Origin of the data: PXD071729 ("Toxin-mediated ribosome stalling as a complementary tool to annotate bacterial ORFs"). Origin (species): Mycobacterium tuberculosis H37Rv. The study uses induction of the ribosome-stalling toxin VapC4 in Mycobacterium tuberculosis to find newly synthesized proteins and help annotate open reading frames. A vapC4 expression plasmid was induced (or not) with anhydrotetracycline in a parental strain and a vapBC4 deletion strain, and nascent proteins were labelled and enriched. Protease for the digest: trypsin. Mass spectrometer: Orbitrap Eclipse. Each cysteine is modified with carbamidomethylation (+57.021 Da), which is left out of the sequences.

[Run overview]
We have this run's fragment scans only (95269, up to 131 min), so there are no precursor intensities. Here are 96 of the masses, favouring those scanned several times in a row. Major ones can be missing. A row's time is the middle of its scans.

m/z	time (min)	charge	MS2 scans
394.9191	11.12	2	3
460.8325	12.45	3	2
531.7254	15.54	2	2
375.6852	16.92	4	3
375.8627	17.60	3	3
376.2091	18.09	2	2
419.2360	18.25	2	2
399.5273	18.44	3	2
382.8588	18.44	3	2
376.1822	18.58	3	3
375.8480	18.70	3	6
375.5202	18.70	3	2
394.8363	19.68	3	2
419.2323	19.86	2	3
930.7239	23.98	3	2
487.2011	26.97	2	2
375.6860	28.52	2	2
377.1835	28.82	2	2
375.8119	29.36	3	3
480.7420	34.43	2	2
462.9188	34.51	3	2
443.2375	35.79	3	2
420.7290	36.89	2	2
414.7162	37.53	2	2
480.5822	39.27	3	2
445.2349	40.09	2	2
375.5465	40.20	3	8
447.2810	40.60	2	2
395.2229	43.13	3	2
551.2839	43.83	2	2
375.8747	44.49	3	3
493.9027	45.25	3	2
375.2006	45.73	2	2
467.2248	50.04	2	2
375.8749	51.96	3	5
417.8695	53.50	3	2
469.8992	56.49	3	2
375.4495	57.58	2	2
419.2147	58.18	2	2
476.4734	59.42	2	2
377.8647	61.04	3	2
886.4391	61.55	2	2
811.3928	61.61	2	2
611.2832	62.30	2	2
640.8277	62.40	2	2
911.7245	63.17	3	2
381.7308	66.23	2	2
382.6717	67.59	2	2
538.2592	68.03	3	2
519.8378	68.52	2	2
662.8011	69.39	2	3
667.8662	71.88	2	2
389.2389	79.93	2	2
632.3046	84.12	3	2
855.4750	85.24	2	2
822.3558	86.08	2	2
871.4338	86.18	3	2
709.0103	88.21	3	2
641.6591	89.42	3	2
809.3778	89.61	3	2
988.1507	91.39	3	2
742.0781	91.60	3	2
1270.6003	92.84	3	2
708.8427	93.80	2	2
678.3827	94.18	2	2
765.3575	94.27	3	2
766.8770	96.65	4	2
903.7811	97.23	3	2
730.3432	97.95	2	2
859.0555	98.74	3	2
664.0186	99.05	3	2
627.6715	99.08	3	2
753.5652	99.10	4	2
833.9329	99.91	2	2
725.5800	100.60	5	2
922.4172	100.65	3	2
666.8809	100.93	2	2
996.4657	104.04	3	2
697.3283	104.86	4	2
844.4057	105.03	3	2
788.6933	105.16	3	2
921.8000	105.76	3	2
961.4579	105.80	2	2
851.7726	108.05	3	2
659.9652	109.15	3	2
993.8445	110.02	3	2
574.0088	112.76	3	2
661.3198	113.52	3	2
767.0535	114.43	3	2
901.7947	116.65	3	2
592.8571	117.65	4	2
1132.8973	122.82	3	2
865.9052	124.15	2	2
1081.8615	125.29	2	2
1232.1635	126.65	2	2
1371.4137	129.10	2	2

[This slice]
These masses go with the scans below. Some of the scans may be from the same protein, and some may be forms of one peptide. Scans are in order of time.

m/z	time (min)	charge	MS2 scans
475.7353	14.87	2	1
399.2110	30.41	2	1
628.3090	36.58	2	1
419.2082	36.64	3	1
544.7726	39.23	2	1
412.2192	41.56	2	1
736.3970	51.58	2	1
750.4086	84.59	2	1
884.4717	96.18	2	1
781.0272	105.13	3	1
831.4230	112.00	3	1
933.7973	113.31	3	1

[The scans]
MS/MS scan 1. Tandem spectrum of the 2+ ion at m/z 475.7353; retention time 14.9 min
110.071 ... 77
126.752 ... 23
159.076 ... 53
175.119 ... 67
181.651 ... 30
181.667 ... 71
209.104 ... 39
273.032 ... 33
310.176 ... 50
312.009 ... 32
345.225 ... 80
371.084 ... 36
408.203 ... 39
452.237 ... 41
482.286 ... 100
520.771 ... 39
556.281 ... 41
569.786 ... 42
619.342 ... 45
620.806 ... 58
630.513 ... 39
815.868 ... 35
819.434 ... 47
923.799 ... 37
Proposed peptide: MAEHHAVR, probable, 90%
Labelled peaks: y1 at 175.119; y3 at 345.225; y4 at 482.286; y5 at 619.342; y5(2+) at 310.176; y7 at 819.434; internal HA at 209.104; Imm-H at 110.071

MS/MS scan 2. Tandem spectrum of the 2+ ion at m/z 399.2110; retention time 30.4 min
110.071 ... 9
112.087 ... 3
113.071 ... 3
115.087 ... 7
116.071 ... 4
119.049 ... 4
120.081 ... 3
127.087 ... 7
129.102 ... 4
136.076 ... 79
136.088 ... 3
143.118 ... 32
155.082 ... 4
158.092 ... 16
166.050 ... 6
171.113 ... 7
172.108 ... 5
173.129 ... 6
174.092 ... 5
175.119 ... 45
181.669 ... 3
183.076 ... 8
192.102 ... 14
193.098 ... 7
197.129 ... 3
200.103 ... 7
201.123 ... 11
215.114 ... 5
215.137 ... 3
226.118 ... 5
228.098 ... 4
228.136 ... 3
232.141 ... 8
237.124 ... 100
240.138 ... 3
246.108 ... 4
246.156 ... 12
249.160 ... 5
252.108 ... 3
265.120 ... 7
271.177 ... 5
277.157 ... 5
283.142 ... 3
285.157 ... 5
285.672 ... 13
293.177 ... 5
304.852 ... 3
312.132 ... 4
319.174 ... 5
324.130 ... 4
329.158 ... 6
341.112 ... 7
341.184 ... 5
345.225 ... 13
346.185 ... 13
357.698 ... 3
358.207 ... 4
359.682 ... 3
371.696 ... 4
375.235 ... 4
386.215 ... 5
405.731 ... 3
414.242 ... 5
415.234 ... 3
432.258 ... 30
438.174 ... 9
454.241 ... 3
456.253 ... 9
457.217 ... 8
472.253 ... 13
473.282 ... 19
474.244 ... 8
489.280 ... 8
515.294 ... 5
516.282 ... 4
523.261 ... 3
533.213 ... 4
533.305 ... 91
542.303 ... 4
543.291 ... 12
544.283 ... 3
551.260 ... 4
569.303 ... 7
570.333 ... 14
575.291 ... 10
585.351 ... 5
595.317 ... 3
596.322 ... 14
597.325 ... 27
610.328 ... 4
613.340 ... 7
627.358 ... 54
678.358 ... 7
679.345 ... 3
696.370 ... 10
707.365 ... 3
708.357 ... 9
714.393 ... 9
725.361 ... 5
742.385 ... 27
Proposed peptide: TYTGSIR, secure, 99%
Labelled peaks: y1 at 175.119; y3 at 375.235; y4 at 432.258; y5 at 533.305; y6 at 696.370; b2 at 265.120; y1-NH3 at 158.092; y2-NH3 at 271.177; y3-NH3 at 358.207; y4-H2O at 414.242; y4-NH3 at 415.234; y5-H2O at 515.294; y5-NH3 at 516.282; y6-H2O at 678.358; y6-NH3 at 679.345; a2 at 237.124; internal TGS-H2O at 228.098; internal TGS at 246.108; Imm-R-NH3 at 112.087; Imm-Y at 136.076

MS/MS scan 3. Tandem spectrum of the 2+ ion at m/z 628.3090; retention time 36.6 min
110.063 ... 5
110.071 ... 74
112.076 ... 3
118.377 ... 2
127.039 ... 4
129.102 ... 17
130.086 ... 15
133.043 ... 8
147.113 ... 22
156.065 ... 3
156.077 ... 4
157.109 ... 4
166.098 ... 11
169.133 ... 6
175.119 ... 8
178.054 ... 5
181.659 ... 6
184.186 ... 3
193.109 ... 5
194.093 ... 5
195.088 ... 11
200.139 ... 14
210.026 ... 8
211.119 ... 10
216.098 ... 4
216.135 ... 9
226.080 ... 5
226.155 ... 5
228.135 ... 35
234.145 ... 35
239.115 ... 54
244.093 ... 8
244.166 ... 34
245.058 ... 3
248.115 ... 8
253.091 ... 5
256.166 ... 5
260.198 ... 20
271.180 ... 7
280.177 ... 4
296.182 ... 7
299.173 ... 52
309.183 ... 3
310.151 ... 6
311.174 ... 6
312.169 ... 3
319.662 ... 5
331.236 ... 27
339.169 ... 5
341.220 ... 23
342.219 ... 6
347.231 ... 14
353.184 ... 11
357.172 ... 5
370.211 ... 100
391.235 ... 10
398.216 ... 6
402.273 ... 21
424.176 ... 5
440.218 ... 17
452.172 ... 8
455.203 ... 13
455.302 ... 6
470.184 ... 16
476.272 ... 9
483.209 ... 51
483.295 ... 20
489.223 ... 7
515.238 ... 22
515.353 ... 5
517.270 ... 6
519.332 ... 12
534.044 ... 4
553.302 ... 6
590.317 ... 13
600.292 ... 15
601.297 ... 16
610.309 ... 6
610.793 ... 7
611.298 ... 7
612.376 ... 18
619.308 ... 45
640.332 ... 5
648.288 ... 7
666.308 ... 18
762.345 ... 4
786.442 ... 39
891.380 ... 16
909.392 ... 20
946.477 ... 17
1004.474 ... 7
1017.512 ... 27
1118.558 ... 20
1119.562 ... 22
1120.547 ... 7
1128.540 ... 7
Proposed peptide: HTACPVNELSK, secure, 99%
Labelled peaks: y1 at 147.113; y2 at 234.145; y3 at 347.231; y4 at 476.272; y5 at 590.317; y7 at 786.442; y8 at 946.477; y9 at 1017.512; y10 at 1118.558; b2 at 239.115; b3 at 310.151; b4 at 470.184; b6 at 666.308; b8 at 909.392; b8(2+) at 455.203; y1-H2O at 129.102; y1-NH3 at 130.086; y2-H2O at 216.135; b4-H2O at 452.172; b6-H2O at 648.288; b7-H2O at 762.345; b8-H2O at 891.380; b9-H2O at 1004.474; a2 at 211.119; parent-H2O(2+) at 619.308; internal PVN at 311.174; internal PVNE at 440.218; internal PVNEL at 553.302; internal PVNELS at 640.332; Imm-H at 110.071; Imm-C(cam) at 133.043; y10 iso1 at 1119.562

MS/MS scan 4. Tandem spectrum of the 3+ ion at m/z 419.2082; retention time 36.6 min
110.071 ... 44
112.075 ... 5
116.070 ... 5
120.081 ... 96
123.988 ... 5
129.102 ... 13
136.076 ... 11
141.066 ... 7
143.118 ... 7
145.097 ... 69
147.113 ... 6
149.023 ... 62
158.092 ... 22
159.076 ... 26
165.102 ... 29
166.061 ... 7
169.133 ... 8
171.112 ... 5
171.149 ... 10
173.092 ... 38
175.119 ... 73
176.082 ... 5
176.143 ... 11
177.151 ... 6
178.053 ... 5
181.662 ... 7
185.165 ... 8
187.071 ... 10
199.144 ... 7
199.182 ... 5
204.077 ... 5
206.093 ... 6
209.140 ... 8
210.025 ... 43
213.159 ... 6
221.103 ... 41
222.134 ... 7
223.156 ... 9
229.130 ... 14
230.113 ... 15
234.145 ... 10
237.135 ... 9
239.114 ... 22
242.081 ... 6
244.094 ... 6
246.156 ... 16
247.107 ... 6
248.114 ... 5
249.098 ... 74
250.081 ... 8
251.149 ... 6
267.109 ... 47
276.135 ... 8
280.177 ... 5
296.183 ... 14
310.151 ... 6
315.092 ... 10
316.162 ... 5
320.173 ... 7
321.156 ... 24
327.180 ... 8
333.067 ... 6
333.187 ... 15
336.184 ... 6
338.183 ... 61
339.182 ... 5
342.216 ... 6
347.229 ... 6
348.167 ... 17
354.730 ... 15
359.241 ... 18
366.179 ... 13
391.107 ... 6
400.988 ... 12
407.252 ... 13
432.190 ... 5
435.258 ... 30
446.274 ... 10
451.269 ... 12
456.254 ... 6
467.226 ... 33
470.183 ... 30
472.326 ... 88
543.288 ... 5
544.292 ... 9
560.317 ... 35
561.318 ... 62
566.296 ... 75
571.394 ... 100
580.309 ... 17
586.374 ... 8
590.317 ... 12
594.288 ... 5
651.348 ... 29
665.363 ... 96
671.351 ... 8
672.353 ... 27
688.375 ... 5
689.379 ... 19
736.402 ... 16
Same neutral mass as scan 3, at another charge and at about the same time. Shared peaks include scan 3's b2, b3, b4, y1, y2, y3 and y5.
Proposed peptide: HTACPVNELSK, probable, 90%
Labelled peaks: y1 at 147.113; y2 at 234.145; y3 at 347.229; y5 at 590.317; y6 at 689.379; y8(3+) at 316.162; b2 at 239.114; b3 at 310.151; b4 at 470.183; y1-H2O at 129.102; y6-NH3 at 672.353; b2-H2O at 221.103; Imm-H at 110.071
Looks chimeric with: FQNLSAR (2+, m/z 418.22): y1 at 175.119; y2 at 246.156; b2 at 276.135; y3 at 333.187; y4 at 446.274; y5 at 560.317; y6 at 688.375

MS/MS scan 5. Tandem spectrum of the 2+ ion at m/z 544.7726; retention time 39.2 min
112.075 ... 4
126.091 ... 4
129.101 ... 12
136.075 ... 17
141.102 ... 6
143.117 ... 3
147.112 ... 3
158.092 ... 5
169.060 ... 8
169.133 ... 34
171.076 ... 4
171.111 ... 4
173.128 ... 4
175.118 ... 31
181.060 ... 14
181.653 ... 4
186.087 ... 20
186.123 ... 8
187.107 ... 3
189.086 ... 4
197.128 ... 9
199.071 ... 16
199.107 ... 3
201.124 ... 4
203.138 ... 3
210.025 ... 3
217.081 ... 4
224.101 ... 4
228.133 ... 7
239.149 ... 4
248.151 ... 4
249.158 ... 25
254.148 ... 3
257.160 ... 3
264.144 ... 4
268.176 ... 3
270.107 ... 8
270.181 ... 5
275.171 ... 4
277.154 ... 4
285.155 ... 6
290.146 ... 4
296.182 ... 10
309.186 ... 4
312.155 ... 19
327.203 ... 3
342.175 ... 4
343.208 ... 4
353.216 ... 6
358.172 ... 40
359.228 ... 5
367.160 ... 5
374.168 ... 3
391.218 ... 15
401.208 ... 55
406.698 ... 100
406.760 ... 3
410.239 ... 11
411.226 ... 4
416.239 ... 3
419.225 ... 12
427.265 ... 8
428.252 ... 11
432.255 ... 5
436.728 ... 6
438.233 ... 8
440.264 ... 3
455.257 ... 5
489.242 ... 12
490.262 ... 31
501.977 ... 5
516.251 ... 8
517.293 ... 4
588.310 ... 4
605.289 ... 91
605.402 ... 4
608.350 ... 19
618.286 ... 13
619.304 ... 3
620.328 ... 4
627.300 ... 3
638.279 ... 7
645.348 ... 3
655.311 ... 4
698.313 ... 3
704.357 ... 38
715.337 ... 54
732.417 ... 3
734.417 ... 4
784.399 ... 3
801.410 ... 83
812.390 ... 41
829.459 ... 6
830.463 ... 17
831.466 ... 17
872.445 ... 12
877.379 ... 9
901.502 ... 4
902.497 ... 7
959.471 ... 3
Proposed peptide: YLPPEAQDR, secure, 99%
Labelled peaks: y1 at 175.118; y2 at 290.146; y4 at 489.242; y5 at 618.286; y6 at 715.337; y6(2+) at 358.172; y7 at 812.390; y7(2+) at 406.698; b2 at 277.154; y1-NH3 at 158.092; y6-NH3 at 698.313; a2 at 249.158; internal PPEAQD at 638.279; Imm-Y at 136.075
Looks chimeric with: ESAPVDVTDR (2+, m/z 544.76): b2 at 217.081; y4 at 490.262; y5 at 605.289; y6 at 704.357; y7 at 801.410; y8 at 872.445

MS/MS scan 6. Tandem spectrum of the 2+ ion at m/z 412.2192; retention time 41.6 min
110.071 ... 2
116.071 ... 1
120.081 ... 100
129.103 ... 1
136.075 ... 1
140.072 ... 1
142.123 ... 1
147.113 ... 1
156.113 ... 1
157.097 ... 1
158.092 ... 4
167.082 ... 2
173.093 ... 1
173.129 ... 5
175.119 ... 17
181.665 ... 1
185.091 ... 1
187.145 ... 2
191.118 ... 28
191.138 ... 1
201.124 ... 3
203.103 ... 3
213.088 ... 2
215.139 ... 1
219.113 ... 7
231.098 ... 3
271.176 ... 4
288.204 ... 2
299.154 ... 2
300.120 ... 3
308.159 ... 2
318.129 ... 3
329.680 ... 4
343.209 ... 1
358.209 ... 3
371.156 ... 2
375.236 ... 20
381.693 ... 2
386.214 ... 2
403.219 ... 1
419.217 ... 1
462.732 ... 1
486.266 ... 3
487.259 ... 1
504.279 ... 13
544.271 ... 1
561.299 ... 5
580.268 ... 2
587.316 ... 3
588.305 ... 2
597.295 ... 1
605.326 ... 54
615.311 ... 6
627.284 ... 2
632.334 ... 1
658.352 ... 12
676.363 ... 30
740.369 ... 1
Proposed peptide: FATESIR, secure, 99%
Labelled peaks: y1 at 175.119; y2 at 288.204; y3 at 375.236; y4 at 504.279; y5 at 605.326; y6 at 676.363; b2 at 219.113; y1-NH3 at 158.092; y2-NH3 at 271.176; y3-NH3 at 358.209; y4-H2O at 486.266; y5-H2O at 587.316; y5-NH3 at 588.305; y6-H2O at 658.352; y6-H2O(2+) at 329.680; a2 at 191.118; parent-H2O(2+) at 403.219; internal AT at 173.093; internal SI-CO at 173.129; internal SI at 201.124; internal TE-CO at 203.103; internal TE-H2O at 213.088; internal TE at 231.098; internal TES-H2O at 300.120; internal TES at 318.129; Imm-F at 120.081

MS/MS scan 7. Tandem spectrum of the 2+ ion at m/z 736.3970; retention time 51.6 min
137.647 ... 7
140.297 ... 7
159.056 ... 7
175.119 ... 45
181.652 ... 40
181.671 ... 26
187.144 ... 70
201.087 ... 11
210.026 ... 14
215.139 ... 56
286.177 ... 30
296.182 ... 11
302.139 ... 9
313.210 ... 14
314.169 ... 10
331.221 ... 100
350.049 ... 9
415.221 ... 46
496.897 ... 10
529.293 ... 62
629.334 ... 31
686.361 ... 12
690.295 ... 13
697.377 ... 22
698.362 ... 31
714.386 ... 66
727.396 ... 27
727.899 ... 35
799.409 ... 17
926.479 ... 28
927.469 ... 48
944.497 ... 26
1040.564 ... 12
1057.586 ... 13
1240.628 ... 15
Proposed peptide: TLAELGATPTADRR, probable, 90%
Labelled peaks: y1 at 175.119; y2 at 331.221; y9 at 944.497; y10 at 1057.586; y10(2+) at 529.293; y12(2+) at 629.334; b2 at 215.139; b3 at 286.177; b4 at 415.221; y2-H2O at 313.210; y6-H2O at 697.377; y6-NH3 at 698.362; y7-NH3 at 799.409; y9-H2O at 926.479; y9-NH3 at 927.469; y12-NH3 at 1240.628; a2 at 187.144; parent-H2O(2+) at 727.396; internal AE at 201.087; parent-H2O(2+) iso1 at 727.899

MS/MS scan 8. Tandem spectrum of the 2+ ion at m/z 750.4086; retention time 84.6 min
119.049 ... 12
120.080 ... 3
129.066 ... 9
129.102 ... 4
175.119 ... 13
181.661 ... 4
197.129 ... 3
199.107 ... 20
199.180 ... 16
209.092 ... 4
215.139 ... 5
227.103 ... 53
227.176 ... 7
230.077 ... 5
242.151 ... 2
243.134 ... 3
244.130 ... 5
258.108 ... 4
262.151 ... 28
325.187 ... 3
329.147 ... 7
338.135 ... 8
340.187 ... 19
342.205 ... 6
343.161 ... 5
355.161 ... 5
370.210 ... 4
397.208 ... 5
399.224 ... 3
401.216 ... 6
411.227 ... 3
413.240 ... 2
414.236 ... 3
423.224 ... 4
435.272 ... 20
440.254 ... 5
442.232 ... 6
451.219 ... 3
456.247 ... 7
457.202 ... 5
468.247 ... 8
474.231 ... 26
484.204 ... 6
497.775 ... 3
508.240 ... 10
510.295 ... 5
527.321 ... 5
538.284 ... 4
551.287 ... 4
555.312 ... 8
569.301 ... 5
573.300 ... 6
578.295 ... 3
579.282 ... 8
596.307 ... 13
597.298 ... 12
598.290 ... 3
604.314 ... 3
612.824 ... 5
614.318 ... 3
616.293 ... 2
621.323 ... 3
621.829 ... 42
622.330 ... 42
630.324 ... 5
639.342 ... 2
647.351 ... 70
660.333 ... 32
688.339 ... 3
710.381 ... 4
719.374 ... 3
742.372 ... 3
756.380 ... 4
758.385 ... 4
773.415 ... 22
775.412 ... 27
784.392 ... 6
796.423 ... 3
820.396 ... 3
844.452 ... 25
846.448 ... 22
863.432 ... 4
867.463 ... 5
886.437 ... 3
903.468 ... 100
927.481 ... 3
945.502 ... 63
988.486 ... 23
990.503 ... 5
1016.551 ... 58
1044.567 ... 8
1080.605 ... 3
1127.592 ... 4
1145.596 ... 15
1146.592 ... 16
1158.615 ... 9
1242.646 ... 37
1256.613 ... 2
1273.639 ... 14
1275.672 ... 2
Proposed peptide: LLDNVTALSVPDSR, secure, 99%
Labelled peaks: y1 at 175.119; y2 at 262.151; y4 at 474.231; y5 at 573.300; y6 at 660.333; y7 at 773.415; y8 at 844.452; y9 at 945.502; y10 at 1044.567; y11 at 1158.615; y12 at 1273.639; b2 at 227.176; b3 at 342.205; b4 at 456.247; b5 at 555.312; y4-NH3 at 457.202; y7-NH3 at 756.380; y9-H2O at 927.481; y12-NH3 at 1256.613; b5-NH3 at 538.284; b6-NH3 at 639.342; b7-NH3 at 710.381; a2 at 199.180; a5 at 527.321; internal DNV at 329.147; internal LDN at 343.161; internal LDNV at 442.232
Looks chimeric with: GAEPELGAQPDFLR (2+, m/z 750.38): b2 at 129.066; b3 at 258.108; b4 at 355.161; y3 at 435.272; b5 at 484.204; y5 at 647.351; y6 at 775.412; y7 at 846.448; y8 at 903.468; y9 at 1016.551; y10 at 1145.596; y11 at 1242.646

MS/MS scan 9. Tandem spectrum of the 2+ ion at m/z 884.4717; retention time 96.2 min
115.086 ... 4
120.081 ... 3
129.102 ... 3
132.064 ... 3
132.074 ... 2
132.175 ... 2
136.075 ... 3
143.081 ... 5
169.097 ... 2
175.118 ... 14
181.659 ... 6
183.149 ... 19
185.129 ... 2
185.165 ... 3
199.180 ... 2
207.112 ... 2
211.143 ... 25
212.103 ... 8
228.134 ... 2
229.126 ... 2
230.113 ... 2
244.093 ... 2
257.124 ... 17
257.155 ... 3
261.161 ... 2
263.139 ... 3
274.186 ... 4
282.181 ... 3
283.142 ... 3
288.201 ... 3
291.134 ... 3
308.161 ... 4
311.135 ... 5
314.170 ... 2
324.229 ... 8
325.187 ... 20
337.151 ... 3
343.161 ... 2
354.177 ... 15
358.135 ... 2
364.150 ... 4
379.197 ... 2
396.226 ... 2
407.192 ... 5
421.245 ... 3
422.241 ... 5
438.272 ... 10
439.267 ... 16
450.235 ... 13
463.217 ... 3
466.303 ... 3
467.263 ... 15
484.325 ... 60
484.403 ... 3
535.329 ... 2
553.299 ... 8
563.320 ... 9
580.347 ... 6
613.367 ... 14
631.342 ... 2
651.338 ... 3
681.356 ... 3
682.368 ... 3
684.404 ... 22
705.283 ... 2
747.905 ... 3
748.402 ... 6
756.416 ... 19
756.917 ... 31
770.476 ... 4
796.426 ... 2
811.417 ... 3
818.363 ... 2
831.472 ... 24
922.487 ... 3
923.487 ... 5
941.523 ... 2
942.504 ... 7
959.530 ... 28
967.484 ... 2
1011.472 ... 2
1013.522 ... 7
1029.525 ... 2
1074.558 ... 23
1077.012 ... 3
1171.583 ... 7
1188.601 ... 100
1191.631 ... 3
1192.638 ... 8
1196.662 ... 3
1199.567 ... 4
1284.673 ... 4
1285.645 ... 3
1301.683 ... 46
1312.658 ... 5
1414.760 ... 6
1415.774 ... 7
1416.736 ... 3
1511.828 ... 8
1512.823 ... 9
Proposed peptide: AANPLINDQFAEPLVR, secure, 99%
Labelled peaks: y1 at 175.118; y2 at 274.186; y4 at 484.325; y5 at 613.367; y6 at 684.404; y7 at 831.472; y8 at 959.530; y9 at 1074.558; y10 at 1188.601; y11 at 1301.683; y12 at 1414.760; y13 at 1511.828; y13(2+) at 756.416; b2 at 143.081; b3 at 257.124; b4 at 354.177; b5 at 467.263; b6 at 580.347; y8-H2O at 941.523; y8-NH3 at 942.504; y10-NH3 at 1171.583; y13-NH3(2+) at 747.905; b4-NH3 at 337.151; b5-NH3 at 450.235; b6-NH3 at 563.320; a2 at 115.086; a5 at 439.267; internal PL-CO at 183.149; internal PL at 211.143; internal NP at 212.103; internal IN at 228.134; internal DQ at 244.093; internal ANP at 283.142; internal PLI at 324.229; internal NPL at 325.187; internal IND at 343.161; internal NDQ at 358.135; internal ANPL at 396.226; internal NPLI at 438.272; internal PLIND at 553.299; internal PLINDQ at 681.356; Imm-F at 120.081; y13-NH3(2+) iso1 at 748.402; y13(2+) iso1 at 756.917; y12 iso1 at 1415.774; y13 iso1 at 1512.823

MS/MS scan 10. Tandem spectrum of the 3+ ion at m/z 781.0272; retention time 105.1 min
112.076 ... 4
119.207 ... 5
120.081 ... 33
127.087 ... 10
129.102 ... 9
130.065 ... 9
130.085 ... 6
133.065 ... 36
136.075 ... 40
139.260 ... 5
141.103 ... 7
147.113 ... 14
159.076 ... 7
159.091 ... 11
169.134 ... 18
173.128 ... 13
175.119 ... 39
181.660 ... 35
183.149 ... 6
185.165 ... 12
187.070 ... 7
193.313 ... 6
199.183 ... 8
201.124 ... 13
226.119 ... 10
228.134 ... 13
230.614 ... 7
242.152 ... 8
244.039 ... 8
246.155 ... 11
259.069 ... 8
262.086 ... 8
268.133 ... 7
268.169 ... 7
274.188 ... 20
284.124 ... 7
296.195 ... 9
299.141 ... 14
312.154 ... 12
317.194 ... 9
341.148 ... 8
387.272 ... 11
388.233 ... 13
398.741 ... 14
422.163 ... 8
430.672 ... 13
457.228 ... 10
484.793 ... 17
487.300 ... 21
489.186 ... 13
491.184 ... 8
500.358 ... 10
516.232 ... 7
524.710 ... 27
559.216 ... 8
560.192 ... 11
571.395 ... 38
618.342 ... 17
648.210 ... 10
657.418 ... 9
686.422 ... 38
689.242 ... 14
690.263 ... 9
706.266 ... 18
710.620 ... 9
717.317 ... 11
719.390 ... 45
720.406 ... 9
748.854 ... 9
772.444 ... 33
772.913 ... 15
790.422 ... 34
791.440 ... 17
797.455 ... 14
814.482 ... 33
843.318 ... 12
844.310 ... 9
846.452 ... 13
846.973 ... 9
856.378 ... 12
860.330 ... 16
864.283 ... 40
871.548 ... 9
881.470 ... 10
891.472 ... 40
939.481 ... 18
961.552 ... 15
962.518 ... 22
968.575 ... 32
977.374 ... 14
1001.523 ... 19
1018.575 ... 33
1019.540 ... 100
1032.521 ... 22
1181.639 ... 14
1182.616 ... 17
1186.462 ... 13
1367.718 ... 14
Proposed peptide: CEGDTWDLASSVGATATMVAAAR at M+1, secure, 99%
Labelled peaks: y1 at 175.119; y2 at 246.155; y3 at 317.194; y4 at 388.233; y5 at 487.300; y6 at 618.342; y7 at 719.390; y8 at 790.422; y9 at 891.472; y10 at 962.518; y11 at 1019.540; b7 at 864.283; b8 at 977.374; y11-H2O at 1001.523; a2 at 262.086; internal VGA at 228.134; internal VAA at 242.152; Imm-W at 159.091

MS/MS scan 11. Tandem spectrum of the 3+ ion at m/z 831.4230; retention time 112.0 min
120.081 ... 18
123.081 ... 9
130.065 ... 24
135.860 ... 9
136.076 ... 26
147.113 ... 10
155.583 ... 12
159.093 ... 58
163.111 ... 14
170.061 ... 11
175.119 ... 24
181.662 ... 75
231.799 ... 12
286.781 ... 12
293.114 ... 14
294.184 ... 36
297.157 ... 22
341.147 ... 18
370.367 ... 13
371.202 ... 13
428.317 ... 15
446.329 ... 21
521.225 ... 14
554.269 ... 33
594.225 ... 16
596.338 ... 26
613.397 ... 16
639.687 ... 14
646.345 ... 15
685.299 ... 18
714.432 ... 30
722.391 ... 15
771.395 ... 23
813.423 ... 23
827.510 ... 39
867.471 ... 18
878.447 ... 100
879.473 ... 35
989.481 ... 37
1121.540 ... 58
Proposed peptide: LAWPAQTVVYEIDQPQVMEFK, probable, 90%
Labelled peaks: y1 at 147.113; y2 at 294.184; y4 at 554.269; y7 at 878.447; y9 at 1121.540; b3 at 371.202; b8 at 867.471; y8-NH3 at 989.481; internal YE at 293.114; internal PAQ at 297.157; internal DQP at 341.147; internal YEID at 521.225; internal PAQTVV at 596.338; Imm-F at 120.081; Imm-Y at 136.076; Imm-W at 159.093

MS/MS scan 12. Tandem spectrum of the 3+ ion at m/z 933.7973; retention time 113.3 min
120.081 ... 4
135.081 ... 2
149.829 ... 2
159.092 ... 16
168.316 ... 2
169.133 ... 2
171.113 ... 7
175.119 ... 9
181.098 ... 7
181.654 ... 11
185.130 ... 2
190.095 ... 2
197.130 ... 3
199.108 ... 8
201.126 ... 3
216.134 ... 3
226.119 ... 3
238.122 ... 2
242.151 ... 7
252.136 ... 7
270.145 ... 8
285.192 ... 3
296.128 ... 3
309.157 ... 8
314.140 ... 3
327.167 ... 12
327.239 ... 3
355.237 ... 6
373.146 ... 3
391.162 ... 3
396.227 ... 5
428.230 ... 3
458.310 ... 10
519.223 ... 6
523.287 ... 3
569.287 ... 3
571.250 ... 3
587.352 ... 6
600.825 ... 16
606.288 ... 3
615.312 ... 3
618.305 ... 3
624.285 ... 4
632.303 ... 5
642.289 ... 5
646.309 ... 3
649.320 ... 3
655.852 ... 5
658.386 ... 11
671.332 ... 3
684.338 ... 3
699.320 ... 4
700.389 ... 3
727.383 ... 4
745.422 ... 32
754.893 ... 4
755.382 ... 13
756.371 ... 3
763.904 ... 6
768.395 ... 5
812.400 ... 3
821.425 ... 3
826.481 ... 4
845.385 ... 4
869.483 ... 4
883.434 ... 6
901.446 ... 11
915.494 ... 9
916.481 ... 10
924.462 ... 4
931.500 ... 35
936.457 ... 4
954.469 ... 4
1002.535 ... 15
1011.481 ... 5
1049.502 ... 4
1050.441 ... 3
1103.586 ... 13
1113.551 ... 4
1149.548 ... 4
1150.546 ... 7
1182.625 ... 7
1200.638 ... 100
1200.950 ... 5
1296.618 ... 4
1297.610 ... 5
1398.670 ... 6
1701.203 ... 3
Proposed peptide: ADWPTALGAAGFDPTQPTAWSAEGLLR, secure, 99%
Labelled peaks: y1 at 175.119; y4 at 458.310; y5 at 587.352; y6 at 658.386; y7 at 745.422; y8 at 931.500; y9 at 1002.535; y10 at 1103.586; y11 at 1200.638; y11(2+) at 600.825; y14(2+) at 763.904; y15(2+) at 821.425; b3 at 373.146; b5 at 571.250; b6 at 642.289; b7 at 755.382; b8 at 812.400; b9 at 883.434; b10 at 954.469; b11 at 1011.481; y11-H2O at 1182.625; y12-H2O(2+) at 655.852; y14-H2O(2+) at 754.893; b6-H2O at 624.285; b10-H2O at 936.457; a7 at 727.383; internal LG at 171.113; internal PT-H2O at 181.098; internal AL at 185.130; internal PT at 199.108; internal QP at 226.119; internal ALG at 242.151; internal PTA-H2O at 252.136; internal PTA at 270.145; internal PTQ-H2O at 309.157; internal PTQ at 327.167; internal AGFD at 391.162; Imm-F at 120.081; Imm-W at 159.092

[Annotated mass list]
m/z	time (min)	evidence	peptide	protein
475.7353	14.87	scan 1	MAEHHAVR	Rv0726c
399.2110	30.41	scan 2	TYTGSIR	Rv0726c
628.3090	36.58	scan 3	HTACPVNELSK	Rv0726c
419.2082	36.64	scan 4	HTACPVNELSK	Rv0726c
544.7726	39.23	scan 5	YLPPEAQDR	Rv0726c
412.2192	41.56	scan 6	FATESIR	Rv0726c
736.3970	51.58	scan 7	TLAELGATPTADRR	Rv0726c
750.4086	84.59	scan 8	LLDNVTALSVPDSR	Rv0726c
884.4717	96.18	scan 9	AANPLINDQFAEPLVR	Rv0726c
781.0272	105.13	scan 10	CEGDTWDLASSVGATATMVAAAR at M+1	Rv0726c
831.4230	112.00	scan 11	LAWPAQTVVYEIDQPQVMEFK	Rv0726c
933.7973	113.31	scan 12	ADWPTALGAAGFDPTQPTAWSAEGLLR	Rv0726c

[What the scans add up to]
- Scans 1, 2, 3, 4, 5, 6, 7, 8, 9, 10, 11 and 12: 11 peptides of Putative S-adenosyl-L-methionine-dependent methyltransferase Rv0726c (Rv0726c, P9WFI7). These scans cover residues 2-31, 37-52, 85-92, 125-145, 148-161, 169-225 and 331-341 of its 367 residues.